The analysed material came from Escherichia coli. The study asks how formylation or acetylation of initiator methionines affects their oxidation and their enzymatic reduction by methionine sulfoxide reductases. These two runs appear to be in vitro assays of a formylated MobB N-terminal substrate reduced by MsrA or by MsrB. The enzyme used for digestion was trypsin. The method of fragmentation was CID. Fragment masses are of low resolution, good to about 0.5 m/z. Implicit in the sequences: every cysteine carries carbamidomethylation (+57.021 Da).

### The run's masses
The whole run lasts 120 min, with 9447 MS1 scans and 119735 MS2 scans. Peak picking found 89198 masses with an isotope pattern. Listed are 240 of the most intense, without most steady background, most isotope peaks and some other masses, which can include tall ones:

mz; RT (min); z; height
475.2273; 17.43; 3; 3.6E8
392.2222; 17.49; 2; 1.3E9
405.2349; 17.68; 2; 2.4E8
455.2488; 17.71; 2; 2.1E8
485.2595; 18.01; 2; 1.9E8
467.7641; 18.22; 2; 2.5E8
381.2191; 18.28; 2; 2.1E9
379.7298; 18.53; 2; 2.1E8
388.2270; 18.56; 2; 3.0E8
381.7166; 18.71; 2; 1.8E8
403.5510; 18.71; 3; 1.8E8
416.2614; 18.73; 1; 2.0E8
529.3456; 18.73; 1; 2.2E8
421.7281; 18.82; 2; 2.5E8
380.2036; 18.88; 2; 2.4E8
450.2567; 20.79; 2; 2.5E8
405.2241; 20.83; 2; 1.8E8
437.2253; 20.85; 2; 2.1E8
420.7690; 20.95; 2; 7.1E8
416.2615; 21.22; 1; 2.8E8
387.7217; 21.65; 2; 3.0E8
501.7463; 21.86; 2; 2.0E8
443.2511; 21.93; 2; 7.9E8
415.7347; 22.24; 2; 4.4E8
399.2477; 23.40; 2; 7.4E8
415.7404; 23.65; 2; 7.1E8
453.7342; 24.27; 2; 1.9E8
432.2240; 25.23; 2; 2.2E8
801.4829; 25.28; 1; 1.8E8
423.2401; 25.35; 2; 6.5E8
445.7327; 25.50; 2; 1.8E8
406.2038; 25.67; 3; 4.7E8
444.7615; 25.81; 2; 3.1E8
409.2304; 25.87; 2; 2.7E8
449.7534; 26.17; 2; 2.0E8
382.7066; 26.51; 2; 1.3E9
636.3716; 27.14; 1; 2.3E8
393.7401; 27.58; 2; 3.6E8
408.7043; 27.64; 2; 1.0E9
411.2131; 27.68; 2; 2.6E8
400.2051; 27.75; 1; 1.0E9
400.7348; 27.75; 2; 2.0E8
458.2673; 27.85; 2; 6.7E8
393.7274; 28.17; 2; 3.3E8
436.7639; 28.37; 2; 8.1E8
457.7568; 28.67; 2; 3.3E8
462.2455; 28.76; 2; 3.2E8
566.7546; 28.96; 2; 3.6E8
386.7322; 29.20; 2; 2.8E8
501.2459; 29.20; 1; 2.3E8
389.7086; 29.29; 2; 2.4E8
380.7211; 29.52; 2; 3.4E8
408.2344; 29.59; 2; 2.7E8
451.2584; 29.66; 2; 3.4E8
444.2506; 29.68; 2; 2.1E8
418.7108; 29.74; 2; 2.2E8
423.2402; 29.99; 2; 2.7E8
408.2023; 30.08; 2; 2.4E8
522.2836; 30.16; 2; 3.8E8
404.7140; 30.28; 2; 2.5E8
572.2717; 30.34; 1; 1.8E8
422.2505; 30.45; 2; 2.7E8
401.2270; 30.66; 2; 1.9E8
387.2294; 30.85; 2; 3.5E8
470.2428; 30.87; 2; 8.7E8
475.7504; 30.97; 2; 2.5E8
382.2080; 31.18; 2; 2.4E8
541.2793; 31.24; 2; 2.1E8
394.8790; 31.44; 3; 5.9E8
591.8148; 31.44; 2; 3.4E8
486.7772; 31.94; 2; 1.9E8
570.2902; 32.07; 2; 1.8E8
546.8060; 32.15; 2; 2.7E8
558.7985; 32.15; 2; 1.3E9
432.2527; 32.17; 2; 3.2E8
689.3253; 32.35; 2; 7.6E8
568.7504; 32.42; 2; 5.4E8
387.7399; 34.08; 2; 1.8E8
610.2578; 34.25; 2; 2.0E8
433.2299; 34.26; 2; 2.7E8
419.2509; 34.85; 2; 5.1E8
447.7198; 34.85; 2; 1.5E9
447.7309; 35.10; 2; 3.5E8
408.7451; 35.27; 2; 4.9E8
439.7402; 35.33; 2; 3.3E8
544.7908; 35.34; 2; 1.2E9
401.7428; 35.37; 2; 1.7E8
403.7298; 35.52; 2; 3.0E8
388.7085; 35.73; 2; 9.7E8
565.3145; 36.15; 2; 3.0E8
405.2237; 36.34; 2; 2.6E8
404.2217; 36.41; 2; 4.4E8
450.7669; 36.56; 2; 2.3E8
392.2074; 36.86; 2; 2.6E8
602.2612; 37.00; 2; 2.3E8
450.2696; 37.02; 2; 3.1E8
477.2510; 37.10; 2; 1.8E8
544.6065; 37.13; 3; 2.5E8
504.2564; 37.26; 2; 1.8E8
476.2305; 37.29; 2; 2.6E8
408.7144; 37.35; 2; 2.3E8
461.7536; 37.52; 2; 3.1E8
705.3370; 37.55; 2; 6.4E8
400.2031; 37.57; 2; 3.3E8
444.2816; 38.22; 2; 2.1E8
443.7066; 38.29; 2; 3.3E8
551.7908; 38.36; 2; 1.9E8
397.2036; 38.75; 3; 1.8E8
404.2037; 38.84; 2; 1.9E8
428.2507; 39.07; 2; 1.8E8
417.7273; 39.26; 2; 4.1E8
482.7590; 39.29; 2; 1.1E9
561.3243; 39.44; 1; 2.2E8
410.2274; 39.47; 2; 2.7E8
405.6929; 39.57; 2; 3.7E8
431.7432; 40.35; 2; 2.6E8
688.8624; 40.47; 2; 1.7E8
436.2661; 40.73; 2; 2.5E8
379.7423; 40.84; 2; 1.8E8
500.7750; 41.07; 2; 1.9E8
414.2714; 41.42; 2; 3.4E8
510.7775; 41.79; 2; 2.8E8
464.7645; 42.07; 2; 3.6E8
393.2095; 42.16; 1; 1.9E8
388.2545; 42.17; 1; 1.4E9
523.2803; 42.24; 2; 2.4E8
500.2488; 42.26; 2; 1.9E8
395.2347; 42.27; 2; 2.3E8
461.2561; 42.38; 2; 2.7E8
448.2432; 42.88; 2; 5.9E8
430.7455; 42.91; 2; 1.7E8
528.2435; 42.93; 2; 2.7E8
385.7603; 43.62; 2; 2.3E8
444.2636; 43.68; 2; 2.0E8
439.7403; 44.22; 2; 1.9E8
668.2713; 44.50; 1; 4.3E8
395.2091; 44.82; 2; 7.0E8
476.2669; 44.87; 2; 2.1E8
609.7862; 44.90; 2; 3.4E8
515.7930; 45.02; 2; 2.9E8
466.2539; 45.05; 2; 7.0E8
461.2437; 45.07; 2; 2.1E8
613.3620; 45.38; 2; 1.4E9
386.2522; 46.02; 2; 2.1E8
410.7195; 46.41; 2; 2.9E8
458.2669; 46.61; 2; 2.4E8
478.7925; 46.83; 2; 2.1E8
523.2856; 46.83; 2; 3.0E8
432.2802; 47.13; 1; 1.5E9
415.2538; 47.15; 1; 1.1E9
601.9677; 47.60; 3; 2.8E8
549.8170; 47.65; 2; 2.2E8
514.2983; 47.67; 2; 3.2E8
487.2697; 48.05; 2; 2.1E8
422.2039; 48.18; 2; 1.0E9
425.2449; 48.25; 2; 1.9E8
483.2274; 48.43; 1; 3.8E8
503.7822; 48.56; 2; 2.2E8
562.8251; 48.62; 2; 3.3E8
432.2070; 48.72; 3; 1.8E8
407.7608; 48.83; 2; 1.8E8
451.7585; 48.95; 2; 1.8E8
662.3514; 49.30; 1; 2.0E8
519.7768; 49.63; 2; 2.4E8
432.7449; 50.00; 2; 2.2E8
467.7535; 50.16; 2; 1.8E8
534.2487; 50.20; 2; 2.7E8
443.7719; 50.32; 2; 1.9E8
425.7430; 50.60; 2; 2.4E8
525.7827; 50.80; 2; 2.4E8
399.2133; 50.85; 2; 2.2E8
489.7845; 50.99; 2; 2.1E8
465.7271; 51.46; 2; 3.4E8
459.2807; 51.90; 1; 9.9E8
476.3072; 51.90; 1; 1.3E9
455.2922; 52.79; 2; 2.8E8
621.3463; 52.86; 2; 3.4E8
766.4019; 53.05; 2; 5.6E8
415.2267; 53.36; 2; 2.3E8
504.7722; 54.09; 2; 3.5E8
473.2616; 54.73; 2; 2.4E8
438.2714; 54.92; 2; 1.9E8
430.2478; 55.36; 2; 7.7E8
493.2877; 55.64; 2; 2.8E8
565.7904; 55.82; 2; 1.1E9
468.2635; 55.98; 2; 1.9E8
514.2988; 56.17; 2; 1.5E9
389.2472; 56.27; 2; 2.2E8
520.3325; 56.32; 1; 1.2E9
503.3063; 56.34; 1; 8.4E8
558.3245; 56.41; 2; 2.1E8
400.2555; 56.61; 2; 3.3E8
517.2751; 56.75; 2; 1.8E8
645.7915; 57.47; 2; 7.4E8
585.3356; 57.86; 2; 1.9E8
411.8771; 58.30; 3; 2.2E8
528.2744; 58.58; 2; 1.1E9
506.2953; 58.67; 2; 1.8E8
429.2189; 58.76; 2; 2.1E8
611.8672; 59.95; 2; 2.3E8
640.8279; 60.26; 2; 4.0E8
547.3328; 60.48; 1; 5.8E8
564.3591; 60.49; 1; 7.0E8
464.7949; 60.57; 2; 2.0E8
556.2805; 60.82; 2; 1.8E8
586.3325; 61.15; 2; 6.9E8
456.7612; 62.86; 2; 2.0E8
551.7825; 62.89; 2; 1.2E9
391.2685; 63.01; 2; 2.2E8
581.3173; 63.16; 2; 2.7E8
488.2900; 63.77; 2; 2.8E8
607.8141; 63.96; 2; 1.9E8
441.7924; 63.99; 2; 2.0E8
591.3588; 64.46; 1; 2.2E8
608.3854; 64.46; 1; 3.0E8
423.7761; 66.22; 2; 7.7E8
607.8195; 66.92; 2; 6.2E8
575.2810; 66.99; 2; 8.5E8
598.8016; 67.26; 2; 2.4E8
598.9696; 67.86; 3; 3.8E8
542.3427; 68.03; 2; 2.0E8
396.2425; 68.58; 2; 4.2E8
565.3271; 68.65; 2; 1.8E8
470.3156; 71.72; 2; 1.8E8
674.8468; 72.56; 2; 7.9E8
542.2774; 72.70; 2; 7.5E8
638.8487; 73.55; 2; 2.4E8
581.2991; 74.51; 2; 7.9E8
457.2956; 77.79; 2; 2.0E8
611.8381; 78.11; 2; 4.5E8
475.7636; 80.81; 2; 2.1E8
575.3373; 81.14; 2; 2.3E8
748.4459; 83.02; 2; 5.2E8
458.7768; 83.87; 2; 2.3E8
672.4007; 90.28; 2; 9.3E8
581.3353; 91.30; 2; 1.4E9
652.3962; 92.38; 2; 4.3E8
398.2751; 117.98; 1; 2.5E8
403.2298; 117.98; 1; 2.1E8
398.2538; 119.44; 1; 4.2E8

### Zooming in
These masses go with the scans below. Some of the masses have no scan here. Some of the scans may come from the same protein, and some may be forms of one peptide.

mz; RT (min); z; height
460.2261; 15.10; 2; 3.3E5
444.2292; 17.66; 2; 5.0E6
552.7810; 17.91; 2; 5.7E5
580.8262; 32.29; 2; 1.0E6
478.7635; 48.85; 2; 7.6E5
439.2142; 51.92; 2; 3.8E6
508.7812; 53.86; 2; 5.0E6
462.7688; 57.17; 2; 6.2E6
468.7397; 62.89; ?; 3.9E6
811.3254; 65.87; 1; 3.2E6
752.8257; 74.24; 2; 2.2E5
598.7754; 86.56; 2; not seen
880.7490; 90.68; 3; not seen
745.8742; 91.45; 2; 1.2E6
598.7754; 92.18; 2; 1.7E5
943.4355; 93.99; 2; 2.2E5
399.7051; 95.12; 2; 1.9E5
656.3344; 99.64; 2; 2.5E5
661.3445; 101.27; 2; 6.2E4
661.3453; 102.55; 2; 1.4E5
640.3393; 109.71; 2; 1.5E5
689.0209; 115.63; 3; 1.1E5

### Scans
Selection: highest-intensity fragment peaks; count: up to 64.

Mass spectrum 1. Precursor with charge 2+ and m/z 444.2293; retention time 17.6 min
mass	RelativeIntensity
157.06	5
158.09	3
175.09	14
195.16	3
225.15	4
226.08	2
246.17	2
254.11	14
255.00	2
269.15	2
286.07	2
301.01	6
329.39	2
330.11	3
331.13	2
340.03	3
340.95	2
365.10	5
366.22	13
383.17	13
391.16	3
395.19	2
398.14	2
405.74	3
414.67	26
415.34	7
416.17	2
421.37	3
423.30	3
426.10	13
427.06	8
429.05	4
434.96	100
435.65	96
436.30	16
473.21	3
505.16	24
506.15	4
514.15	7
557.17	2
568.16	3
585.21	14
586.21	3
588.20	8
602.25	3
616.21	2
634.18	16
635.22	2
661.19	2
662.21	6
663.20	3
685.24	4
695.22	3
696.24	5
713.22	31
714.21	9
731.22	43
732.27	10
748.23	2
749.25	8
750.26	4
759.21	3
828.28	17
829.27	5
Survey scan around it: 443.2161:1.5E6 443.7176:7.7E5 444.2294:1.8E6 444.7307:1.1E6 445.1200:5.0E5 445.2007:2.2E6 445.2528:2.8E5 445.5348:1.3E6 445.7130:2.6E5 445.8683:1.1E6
Peptide: RPEMAQR - 0.99
Protein: Aspartate--tRNA ligase (aspS, P21889)
Labelled peaks:
parent-H2O^2 434.96
y_6 731.22
b_6 713.22
y_4 505.16
y_5 634.18
y_1 175.09
b_2 254.11
b_5 585.21
b_3 383.17
y_6^2 or b_3-NH3 366.22
y_6 M+1 732.27
b_4 514.15
b_3-H2O 365.10
y_1-H2O 157.06
b_6-NH3 696.24
a_6 685.24
y_4 M+1 506.15
b_5 M+1 586.21
b_6-H2O 695.22
b_5-NH3 568.16
y_5 M+1 635.22
y_5-H2O 616.21
a_5 557.17

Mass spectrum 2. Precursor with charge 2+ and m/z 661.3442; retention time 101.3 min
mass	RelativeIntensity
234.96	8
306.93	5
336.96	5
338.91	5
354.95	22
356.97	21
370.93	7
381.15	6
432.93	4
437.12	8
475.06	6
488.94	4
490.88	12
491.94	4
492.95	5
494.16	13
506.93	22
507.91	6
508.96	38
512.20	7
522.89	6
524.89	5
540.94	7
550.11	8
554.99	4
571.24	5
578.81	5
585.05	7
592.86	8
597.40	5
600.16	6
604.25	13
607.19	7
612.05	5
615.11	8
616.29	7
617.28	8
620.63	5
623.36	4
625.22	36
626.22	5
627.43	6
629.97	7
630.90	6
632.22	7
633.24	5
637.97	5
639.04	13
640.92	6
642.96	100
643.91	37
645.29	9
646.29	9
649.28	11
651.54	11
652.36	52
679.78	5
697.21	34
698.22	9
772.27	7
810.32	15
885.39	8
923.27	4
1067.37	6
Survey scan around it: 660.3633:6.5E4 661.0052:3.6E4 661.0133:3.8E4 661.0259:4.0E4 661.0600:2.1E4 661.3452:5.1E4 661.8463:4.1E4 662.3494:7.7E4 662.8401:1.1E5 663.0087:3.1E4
Peptide: (+26)-DLGSLIFIDM(ox)R - 0.80
Protein: Aspartate--tRNA ligase (aspS, P21889), if the peptide is right
Labelled peaks:
parent-H2O^2 652.36
b_6 625.22
y_5 697.21
y_6 810.32
b_5-H2O 494.16
y_5 M+1 698.22
y_3 437.12
b_8 885.39
y_4 550.11
b_5 512.20
b_7 772.27
b_6-H2O 607.19
b_4-H2O 381.15
y_9 1067.37
b_6 M+1 626.22

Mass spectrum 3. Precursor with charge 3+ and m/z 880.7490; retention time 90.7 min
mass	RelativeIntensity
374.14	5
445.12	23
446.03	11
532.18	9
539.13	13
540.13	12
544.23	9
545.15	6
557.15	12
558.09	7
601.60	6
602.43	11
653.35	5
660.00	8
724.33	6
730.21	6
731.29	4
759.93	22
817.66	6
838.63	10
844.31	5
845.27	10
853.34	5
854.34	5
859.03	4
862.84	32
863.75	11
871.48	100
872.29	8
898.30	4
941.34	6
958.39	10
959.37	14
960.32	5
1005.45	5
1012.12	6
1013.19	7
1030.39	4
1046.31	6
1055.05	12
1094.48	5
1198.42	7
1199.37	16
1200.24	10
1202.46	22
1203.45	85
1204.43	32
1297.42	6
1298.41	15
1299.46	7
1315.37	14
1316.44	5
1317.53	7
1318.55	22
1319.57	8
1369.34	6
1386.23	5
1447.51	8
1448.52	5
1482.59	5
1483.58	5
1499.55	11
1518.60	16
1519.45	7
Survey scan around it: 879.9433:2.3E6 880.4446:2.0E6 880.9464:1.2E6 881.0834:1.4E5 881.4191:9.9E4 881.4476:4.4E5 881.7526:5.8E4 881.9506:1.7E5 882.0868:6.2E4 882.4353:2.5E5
Peptide: AAPENAVANAYDM(ox)VINGYEVGGGSVR - 0.60
Protein: Aspartate--tRNA ligase (aspS, P21889), if the peptide is right
Labelled peaks:
y_18^2 959.37
b_20^2 1055.05
b_9 838.63
y_6 532.18
b_13-NH3 1317.53
b_8 724.33
b_7 653.35
y_11 1094.48
b_19^2 1005.45

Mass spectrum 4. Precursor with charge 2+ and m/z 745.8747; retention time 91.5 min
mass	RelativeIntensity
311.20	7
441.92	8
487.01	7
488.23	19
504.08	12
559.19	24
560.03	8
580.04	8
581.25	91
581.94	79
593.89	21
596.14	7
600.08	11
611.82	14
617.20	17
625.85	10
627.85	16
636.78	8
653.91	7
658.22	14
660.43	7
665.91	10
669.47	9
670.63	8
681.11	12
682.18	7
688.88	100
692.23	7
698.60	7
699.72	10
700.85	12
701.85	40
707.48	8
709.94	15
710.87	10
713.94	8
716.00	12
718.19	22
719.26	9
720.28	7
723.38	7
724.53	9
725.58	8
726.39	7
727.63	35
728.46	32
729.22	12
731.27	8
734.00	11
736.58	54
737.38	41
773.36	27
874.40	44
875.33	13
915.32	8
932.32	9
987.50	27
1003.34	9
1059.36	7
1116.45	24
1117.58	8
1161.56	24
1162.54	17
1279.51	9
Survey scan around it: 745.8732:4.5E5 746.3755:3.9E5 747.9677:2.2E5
Peptide: NPM(diox)ELTDVADLLK - 0.90
Protein: Aspartate--tRNA ligase (aspS, P21889)
Labelled peaks:
y_12^2 688.88
parent-H2O^2 736.58
y_8 874.40
y_9 987.50
y_7 773.36
y_10 1116.45
y_5 559.19
b_6 718.19
y_4 488.23
b_5 617.20
y_6 658.22
y_8 M+1 875.33
b_4 504.08
b_5-NH3 600.08
b_9 1003.34
b_8 932.32
b_6 M+1 719.26
y_11 1279.51
y_5 M+1 560.03
y_10 M+1 1117.58
b_8-NH3 915.32
b_4-NH3 487.01

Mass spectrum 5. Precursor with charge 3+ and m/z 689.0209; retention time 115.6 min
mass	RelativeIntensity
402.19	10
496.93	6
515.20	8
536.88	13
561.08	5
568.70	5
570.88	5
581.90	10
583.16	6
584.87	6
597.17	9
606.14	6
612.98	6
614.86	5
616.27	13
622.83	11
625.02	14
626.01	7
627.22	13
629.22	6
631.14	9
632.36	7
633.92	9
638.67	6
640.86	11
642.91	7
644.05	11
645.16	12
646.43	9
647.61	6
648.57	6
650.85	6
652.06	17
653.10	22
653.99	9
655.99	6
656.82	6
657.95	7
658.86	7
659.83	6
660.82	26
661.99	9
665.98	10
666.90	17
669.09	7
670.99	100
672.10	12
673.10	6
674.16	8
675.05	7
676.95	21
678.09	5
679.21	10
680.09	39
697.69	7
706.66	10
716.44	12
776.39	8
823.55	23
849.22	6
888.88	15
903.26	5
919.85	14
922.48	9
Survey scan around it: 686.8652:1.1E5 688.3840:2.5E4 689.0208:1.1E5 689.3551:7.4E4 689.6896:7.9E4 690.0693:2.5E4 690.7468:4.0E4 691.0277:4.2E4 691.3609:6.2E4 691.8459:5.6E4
Peptide: DM(diox)ATGEIEVLASSLTIINR - 0.30
Protein: Aspartate--tRNA ligase (aspS, P21889), if the peptide is right
Labelled peaks:
b_16-H2O^2 823.55
b_17^2 888.88
y_5 or b_12-H2O^2 616.27
y_3 402.19
b_11^2 581.90
y_4 515.20

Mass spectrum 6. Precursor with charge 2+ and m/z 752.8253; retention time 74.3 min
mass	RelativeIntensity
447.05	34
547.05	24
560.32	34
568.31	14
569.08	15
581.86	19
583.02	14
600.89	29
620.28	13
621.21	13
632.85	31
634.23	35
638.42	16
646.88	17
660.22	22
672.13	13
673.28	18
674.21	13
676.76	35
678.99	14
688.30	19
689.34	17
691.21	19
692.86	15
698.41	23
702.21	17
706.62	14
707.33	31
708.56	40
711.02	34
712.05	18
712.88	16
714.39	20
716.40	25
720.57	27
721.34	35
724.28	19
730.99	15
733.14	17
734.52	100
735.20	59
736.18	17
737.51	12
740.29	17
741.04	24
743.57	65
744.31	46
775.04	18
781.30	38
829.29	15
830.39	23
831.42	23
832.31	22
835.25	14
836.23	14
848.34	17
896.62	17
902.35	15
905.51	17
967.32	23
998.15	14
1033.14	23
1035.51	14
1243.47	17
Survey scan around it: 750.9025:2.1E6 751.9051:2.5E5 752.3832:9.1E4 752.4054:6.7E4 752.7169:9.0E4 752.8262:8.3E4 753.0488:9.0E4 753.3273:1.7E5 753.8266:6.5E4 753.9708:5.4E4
Peptide: CTEM(ox)WFTDGLTK - 0.90
Protein: Peptidyl-tRNA hydrolase (pth, P0A7D3)
Labelled peaks:
parent-H2O^2 743.57
y_7 781.30
y_6 634.23
y_8 967.32
b_5 724.28
y_10 1243.47

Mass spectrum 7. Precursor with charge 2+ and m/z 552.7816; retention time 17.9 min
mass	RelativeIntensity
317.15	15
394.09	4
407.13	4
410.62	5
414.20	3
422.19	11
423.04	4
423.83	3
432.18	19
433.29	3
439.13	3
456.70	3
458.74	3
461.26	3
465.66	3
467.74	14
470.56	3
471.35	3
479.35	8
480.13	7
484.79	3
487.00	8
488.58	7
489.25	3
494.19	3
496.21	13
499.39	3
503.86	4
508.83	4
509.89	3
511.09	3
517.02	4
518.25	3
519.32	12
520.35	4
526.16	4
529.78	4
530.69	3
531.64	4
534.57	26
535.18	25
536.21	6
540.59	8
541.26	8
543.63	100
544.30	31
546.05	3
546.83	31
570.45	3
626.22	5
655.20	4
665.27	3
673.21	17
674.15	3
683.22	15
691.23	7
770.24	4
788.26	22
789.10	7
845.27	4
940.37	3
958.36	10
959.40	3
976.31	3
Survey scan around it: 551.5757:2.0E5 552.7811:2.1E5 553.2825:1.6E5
Peptide: LGGGHGGHN(deam)GLK - 0.98
Protein: Peptidyl-tRNA hydrolase (pth, P0A7D3)
Labelled peaks:
parent-H2O^2 543.63
b_9 788.26
y_4 432.18
b_8 673.21
y_3 317.15
y_7 683.22
y_10^2 467.74
y_11^2 496.21
b_5 422.19
b_11 958.36
b_9 M+1 789.10
b_7 536.21
y_6 626.22
b_5 M+1 423.04
b_9-H2O 770.24
b_10 845.27
b_8-H2O 655.20
b_6-H2O 461.26
y_4-H2O 414.20
y_4 M+1 433.29
b_11 M+1 959.40
b_8 M+1 674.15
b_11-H2O 940.37

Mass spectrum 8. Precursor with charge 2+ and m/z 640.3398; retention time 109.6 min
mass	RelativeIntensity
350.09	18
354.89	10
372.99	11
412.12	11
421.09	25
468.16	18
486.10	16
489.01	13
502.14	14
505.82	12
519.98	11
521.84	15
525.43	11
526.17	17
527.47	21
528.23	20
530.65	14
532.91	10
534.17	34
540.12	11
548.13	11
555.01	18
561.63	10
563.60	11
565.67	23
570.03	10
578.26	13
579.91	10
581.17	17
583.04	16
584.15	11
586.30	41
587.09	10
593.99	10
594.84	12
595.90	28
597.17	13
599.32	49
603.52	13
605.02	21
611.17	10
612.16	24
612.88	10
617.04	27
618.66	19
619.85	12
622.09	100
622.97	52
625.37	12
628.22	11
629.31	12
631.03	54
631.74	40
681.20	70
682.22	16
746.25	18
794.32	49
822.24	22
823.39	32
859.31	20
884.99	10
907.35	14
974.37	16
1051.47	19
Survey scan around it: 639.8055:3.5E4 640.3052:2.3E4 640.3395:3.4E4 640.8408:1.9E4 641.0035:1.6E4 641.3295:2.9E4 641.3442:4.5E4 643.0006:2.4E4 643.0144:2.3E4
Peptide: DLGSLIFIDMR - 0.99
Protein: Aspartate--tRNA ligase (aspS, P21889)
Labelled peaks:
y_5 681.20
parent-H2O^2 631.03
b_6 599.32
y_6 794.32
y_4 534.17
y_3 421.09
b_8 859.31
y_9 1051.47
b_5-H2O 468.16
b_7 746.25
y_9^2 526.17
y_5 M+1 682.22
b_5 486.10
b_9 974.37
y_7 907.35
b_4 372.99

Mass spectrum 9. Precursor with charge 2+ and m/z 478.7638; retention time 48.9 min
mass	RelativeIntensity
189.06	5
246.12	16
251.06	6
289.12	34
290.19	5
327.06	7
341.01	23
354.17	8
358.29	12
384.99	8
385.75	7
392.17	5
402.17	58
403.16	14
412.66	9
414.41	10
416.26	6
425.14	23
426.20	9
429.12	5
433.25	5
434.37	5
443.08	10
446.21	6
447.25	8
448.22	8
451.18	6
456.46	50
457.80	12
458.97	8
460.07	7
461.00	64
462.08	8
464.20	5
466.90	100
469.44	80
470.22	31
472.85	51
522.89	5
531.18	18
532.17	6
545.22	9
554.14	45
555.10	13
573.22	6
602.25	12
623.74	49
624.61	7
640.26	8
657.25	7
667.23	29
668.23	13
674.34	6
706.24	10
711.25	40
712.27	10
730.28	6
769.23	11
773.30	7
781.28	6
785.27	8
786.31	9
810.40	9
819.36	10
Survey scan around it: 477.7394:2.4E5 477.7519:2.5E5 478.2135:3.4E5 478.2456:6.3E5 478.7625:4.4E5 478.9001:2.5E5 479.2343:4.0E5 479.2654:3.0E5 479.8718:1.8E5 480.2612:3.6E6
Peptide: HLW(diox)LEVK - 0.90
Protein: Aspartate--tRNA ligase (aspS, P21889)
Labelled peaks:
b_5 711.25
y_2 246.12
y_5 706.24
y_6 819.36
b_5 M+1 712.27
b_6 810.40
b_2 251.06
b_3-H2O 451.18

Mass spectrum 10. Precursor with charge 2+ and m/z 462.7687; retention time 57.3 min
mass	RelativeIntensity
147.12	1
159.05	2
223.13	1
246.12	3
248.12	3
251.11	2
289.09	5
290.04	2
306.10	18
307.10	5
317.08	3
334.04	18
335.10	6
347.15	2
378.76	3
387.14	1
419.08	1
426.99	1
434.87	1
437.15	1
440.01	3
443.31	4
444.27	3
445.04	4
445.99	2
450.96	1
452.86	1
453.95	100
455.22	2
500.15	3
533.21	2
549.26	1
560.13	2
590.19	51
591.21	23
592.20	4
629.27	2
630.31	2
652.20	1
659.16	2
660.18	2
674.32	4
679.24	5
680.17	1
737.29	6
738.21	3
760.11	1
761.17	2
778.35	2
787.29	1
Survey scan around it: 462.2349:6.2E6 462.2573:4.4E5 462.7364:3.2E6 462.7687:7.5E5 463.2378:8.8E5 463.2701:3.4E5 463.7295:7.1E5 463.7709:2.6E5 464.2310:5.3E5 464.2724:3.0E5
Compared with scan 9, the neutral mass is about 31.99 Da lighter. The peaks in common include that scan's b_2 and y_2. Shifted by that mass: that scan's b_5 to 679.24, y_5 to 674.32.
Peptide: HLWLEVK - 0.90
Protein: Aspartate--tRNA ligase (aspS, P21889)
Labelled peaks:
parent-H2O^2 453.95
b_5 679.24
y_5 674.32
y_2 246.12
b_2 251.11
b_5 M+1 680.17

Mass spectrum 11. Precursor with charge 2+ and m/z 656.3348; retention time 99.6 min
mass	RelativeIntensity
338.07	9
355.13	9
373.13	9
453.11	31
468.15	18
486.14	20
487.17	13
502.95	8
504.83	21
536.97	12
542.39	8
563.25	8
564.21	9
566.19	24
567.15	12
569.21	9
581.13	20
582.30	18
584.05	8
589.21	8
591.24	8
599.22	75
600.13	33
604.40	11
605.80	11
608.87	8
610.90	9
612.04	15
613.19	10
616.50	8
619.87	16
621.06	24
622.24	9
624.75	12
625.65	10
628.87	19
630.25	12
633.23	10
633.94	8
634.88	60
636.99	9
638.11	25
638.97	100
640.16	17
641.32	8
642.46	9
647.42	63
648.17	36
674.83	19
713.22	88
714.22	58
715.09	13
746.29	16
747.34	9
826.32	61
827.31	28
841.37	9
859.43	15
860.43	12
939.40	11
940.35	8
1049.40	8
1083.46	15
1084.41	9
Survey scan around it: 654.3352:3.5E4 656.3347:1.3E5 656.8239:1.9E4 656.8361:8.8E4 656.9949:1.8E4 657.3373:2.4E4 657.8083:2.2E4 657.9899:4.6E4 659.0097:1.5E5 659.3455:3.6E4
Compared with scan 8, the neutral mass is about 31.99 Da heavier. The peaks in common include scan 8's b_4, b_5, b_6, b_7 and b_8. Moved by the same mass: scan 8's y_3 to 453.11, y_4 to 566.19, y_5 to 713.22, y_6 to 826.32, y_7 to 939.40.
Peptide: DLGSLIFIDM(diox)R - 0.90
Protein: Aspartate--tRNA ligase (aspS, P21889)
Labelled peaks:
y_5 713.22
b_6 599.22
parent-H2O^2 647.42
y_6 826.32
b_6 M+1 600.13
y_3 453.11
y_6 M+1 827.31
y_4 566.19
b_5 486.14
b_5-H2O 468.15
b_7 746.29
b_8 859.43
y_9 1083.46
y_4 M+1 567.15
y_7 939.40
b_7 M+1 747.34
b_4 373.13
y_9 M+1 1084.41
y_2 338.07
b_8-H2O 841.37
b_4-H2O 355.13
y_9^2 542.39

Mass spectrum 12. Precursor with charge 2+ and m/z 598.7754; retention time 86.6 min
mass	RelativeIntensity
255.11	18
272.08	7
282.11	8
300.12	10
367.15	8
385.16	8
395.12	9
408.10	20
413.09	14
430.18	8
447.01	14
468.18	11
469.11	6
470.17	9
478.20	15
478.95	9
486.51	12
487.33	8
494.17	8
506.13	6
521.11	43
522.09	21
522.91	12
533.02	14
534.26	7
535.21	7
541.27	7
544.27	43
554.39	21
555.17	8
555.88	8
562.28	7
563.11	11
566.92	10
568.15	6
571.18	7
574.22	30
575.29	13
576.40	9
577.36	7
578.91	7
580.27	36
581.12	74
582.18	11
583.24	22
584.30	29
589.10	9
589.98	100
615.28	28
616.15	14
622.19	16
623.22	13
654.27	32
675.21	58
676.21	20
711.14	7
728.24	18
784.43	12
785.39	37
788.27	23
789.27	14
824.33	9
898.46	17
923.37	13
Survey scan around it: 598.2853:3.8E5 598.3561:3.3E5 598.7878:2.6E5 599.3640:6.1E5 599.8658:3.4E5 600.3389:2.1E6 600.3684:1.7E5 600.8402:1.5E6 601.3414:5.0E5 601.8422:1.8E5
Peptide: (pyro)-QLLMM(ox)SGFDR - 0.95
Protein: Aspartate--tRNA ligase (aspS, P21889)
Labelled peaks:
parent-H2O^2 589.98
y_5 581.12
y_6 728.24
y_5-H2O 563.11
y_5 M+1 582.18
y_4 494.17
y_7^2 430.18
y_6-NH3 711.14
y_2-H2O 272.08

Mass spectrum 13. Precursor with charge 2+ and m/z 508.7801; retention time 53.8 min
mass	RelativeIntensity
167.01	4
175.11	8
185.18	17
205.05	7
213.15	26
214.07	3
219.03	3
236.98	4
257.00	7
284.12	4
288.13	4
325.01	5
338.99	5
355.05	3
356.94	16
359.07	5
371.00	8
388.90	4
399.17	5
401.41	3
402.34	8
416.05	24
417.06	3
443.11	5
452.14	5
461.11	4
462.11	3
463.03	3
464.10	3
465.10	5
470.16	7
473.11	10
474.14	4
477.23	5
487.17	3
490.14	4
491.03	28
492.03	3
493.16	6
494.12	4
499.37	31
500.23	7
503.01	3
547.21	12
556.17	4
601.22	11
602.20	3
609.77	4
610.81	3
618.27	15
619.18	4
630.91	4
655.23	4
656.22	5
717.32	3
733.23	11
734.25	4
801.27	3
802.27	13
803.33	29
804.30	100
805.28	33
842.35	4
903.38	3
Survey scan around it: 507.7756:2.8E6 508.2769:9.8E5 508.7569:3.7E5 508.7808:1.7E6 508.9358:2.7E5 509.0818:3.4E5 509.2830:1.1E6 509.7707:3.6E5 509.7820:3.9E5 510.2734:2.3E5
Peptide: IVADAMGALR - 0.99
Protein: Aspartate--tRNA ligase (aspS, P21889)
Labelled peaks:
y_8 804.30
y_8 M+1 805.28
parent-H2O^2 499.37
b_2 213.15
y_4 416.05
a_2 185.18
y_6 618.27
y_5 547.21
y_7 733.23
b_6 601.22
a_4 371.00
y_1 175.11
b_5 470.16
y_3 359.07
b_3 284.12
y_2 288.13
b_9 842.35
y_7 M+1 734.25
y_6 M+1 619.18
y_4 M+1 417.06
y_9 903.38
b_6 M+1 602.20

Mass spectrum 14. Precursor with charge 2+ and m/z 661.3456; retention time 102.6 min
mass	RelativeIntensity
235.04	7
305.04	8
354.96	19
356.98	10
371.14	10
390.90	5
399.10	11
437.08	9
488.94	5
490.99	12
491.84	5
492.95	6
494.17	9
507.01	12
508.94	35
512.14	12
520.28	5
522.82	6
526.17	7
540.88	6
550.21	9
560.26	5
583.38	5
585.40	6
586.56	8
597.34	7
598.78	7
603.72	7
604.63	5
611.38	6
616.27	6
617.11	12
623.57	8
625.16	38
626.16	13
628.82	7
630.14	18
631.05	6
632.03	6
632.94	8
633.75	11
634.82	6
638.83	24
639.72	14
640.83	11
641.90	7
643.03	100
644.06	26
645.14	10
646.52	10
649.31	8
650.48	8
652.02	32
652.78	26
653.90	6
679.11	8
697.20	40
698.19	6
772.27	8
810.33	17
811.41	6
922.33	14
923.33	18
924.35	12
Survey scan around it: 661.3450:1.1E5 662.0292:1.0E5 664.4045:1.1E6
Peptide: (+26)-DLGSLIFIDM(ox)R - 0.80
Protein: Aspartate--tRNA ligase (aspS, P21889), if the peptide is right
Labelled peaks:
y_5 697.20
b_6 625.16
parent-H2O^2 652.02
y_7 923.33
y_6 810.33
b_6 M+1 626.16
b_5 512.14
y_7 M+1 924.35
b_4 399.10
a_4 371.14
y_3 437.08
b_5-H2O 494.17
y_4 550.21
y_5-H2O 679.11
y_2-NH3 305.04
b_7 772.27
y_6 M+1 811.41
y_5 M+1 698.19

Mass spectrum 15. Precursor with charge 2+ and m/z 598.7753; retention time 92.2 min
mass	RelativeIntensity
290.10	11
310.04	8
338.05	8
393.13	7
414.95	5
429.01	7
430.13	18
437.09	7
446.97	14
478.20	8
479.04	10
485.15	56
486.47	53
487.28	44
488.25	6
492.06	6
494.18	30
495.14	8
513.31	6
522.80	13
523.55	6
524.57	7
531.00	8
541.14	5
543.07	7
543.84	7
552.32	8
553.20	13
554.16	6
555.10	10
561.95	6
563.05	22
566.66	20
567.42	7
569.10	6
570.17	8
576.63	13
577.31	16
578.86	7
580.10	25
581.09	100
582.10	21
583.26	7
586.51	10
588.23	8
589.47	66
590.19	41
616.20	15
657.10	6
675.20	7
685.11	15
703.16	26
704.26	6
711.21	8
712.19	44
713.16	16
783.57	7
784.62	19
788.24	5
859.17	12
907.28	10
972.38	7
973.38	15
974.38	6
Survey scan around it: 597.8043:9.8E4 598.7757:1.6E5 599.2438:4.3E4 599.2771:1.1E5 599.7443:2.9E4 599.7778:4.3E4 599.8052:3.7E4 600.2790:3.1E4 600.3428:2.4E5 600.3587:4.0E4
Same precursor as scan 12, but 6 min later. A modification may sit on another residue here, which would move the fragments between the two sites. The peaks in common include that scan's y_4, y_5 and y_7^2.
Peptide: (pyro)-QLLM(ox)MSGFDR - 0.99
Protein: Aspartate--tRNA ligase (aspS, P21889)
Labelled peaks:
y_5 581.09
parent-H2O^2 589.47
b_4 485.15
y_8^2 486.47
y_6 712.19
y_4 494.18
b_6 703.16
y_5 M+1 582.10
y_7^2 430.13
y_6 M+1 713.16
b_6-H2O 685.11
b_5 616.20
y_7 859.17
y_2 290.10
b_8 907.28
y_4 M+1 495.14
b_3 338.05
a_3 310.04
a_5 588.23
y_3 437.09
y_8 972.38
a_6 675.20
b_6 M+1 704.26

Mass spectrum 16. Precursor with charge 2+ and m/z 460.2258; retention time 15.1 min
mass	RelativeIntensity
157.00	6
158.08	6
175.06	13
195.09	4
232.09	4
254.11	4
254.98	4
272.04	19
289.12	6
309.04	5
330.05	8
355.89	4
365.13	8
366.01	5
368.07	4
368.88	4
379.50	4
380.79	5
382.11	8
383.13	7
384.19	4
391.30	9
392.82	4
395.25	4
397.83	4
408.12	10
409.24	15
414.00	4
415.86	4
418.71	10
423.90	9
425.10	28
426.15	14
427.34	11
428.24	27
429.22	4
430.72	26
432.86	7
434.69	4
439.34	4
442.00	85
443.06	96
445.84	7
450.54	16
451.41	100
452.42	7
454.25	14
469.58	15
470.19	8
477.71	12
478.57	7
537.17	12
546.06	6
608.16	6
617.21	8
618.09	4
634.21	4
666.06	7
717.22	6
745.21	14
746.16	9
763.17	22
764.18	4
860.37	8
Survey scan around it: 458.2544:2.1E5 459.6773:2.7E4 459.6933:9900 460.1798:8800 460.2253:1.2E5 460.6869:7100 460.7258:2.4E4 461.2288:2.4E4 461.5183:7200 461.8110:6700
Relative to scan 1, the neutral mass is about 31.99 Da heavier. The peaks in common include that scan's b_2 and y_1. Shifted by that mass: scan 1's b_4 to 546.06, b_5 to 617.21, b_6 to 745.21, y_4 to 537.17, y_6 to 763.17.
Peptide: RPEM(diox)AQR - 0.90
Protein: Aspartate--tRNA ligase (aspS, P21889)
Labelled peaks:
parent-H2O^2 451.41
y_6 763.17
b_6 745.21
y_1 175.06
y_4 537.17
b_3-H2O 365.13
y_6^2 382.11
b_5 617.21
y_1-H2O 157.00
b_4 546.06
b_2 254.11
b_5 M+1 618.09
y_6 M+1 764.18

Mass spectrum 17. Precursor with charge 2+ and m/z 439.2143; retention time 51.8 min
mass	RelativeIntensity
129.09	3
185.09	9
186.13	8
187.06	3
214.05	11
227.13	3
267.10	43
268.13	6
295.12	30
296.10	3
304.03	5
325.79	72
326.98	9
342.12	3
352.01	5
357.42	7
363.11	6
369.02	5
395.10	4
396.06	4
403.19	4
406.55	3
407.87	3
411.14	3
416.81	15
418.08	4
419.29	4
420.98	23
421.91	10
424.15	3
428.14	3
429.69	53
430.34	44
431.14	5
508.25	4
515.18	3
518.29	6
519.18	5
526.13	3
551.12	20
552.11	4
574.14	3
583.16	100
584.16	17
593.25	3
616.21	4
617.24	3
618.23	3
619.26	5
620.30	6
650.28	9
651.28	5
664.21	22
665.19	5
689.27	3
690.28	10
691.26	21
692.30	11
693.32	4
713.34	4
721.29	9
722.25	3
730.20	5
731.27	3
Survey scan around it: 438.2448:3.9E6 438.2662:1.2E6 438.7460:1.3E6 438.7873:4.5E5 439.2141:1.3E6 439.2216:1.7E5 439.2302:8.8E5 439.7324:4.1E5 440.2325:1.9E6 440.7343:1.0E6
Peptide: FFGYTSR - 0.70
Protein: Peptidyl-tRNA hydrolase (pth, P0A7D3), if the peptide is right
Labelled peaks:
y_5 583.16
parent-H2O^2 430.34
a_2 267.10
b_2 295.12
y_5 M+1 584.16
y_3 363.11
y_6 730.20
b_3 352.01
y_4-H2O 508.25
b_5 616.21
y_4 526.13
y_6 M+1 731.27
b_4 515.18

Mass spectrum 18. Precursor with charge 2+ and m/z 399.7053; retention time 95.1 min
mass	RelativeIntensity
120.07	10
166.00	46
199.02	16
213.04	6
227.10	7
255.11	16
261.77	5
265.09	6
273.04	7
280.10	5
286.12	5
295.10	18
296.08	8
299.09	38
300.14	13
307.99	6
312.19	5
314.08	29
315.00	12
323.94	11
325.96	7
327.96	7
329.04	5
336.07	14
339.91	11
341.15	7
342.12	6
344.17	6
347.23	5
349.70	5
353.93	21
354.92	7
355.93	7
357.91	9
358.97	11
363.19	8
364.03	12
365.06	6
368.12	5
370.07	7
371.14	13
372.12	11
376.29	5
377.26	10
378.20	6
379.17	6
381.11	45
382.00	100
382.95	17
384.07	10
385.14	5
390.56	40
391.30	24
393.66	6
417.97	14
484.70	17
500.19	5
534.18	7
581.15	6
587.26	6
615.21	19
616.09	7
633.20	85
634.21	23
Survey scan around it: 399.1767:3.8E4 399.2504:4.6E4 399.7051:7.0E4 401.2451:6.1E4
Peptide: SVEFAVF - 0.75
Protein: Aspartate--tRNA ligase (aspS, P21889), if the peptide is right
Labelled peaks:
b_6 633.20
y_1 166.00
parent-H2O^2 390.56
b_6 M+1 634.21
b_6-H2O 615.21
y_3 336.07
imm. F 120.07
b_6-H2O M+1 616.09
b_5 534.18
y_2 265.09

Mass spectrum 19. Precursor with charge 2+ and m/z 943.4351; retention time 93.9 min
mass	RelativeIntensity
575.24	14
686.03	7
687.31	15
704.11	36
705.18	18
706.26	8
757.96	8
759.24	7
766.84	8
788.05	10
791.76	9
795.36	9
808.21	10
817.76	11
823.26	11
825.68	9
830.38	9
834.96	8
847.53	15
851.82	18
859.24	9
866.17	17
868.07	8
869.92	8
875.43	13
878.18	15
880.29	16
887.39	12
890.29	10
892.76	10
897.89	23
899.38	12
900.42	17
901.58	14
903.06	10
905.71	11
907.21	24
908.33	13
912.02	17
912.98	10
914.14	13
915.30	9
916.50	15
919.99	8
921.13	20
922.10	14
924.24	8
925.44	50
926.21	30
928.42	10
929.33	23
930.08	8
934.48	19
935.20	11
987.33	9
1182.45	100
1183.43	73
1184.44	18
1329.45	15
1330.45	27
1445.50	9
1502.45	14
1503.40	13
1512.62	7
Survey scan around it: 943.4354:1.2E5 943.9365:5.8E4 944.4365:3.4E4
Peptide: GVDLGDFP(ox)VM(ox)TFAEAER - 0.90
Protein: Aspartate--tRNA ligase (aspS, P21889)
Labelled peaks:
y_10 1182.45
y_10 M+1 1183.43
b_7 704.11
parent-H2O^2 934.48
b_7 M+1 705.18
b_9 916.50
y_11 1329.45
y_5 575.24
y_7 823.26
b_7-H2O 686.03

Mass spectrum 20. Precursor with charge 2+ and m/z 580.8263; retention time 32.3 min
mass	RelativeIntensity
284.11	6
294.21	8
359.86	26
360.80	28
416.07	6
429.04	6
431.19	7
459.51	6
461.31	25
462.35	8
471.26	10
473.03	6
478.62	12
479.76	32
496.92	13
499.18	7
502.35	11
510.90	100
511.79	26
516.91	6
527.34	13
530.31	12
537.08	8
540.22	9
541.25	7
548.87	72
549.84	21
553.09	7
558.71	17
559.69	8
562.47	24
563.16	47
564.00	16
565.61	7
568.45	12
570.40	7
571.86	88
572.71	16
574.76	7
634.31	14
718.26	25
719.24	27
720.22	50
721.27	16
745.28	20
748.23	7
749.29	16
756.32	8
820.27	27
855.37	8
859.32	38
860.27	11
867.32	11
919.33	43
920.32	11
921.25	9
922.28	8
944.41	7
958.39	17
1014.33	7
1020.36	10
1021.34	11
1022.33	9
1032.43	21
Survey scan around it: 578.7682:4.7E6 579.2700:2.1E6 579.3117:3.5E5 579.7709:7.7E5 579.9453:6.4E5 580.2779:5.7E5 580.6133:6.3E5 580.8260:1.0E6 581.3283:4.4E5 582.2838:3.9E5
Peptide: KIVADAM(ox)GALR - 0.99
Protein: Aspartate--tRNA ligase (aspS, P21889)
Labelled peaks:
parent-H2O^2 571.86
y_5 563.16
y_9 919.33
y_8 820.27
y_10 1032.43
b_7 745.28
a_10 958.39
y_5 M+1 564.00
y_7 749.29
y_6 634.31
b_5 527.34
y_9 M+1 920.32
b_9-H2O 855.37
a_5 499.18
y_10-H2O 1014.33
y_10^2 516.91
y_4 416.07

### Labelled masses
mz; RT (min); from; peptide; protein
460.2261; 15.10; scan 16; RPEM(diox)AQR; aspS
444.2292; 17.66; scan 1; RPEMAQR; aspS
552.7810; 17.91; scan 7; LGGGHGGHN(deam)GLK; pth
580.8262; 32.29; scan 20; KIVADAM(ox)GALR; aspS
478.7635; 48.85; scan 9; HLW(diox)LEVK; aspS
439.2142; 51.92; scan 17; FFGYTSR (uncertain); pth, if the peptide is right
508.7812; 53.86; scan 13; IVADAMGALR; aspS
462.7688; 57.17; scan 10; HLWLEVK; aspS
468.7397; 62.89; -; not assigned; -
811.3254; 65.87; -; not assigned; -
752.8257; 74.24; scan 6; CTEM(ox)WFTDGLTK; pth
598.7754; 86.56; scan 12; (pyro)-QLLMM(ox)SGFDR; aspS
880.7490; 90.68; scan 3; AAPENAVANAYDM(ox)VINGYEVGGGSVR (uncertain); aspS, if the peptide is right
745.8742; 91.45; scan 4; NPM(diox)ELTDVADLLK; aspS
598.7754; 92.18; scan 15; (pyro)-QLLM(ox)MSGFDR; aspS
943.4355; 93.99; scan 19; GVDLGDFP(ox)VM(ox)TFAEAER; aspS
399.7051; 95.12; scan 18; SVEFAVF (uncertain); aspS, if the peptide is right
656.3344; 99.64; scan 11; DLGSLIFIDM(diox)R; aspS
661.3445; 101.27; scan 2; (+26)-DLGSLIFIDM(ox)R (uncertain); aspS, if the peptide is right
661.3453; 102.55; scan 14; (+26)-DLGSLIFIDM(ox)R (uncertain); aspS, if the peptide is right
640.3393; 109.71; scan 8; DLGSLIFIDMR; aspS
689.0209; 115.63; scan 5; DM(diox)ATGEIEVLASSLTIINR (only a guess); aspS, if the peptide is right

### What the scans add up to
- Scans 1, 4, 8, 9, 10, 11, 12, 13, 15, 16, 19 and 20: 8 peptides of Aspartate--tRNA ligase (aspS, P21889). These scans cover residues 29-39, 131-137, 199-208, 254-277, 288-300 and 400-410 of its 590 residues. Scans 2, 3, 5, 14 and 18 may belong here too.
- Scans 6 and 7: 2 peptides of Peptidyl-tRNA hydrolase (pth, P0A7D3). These scans cover residues 107-118 and 172-183 of its 194 residues. Scan 17 may belong here too.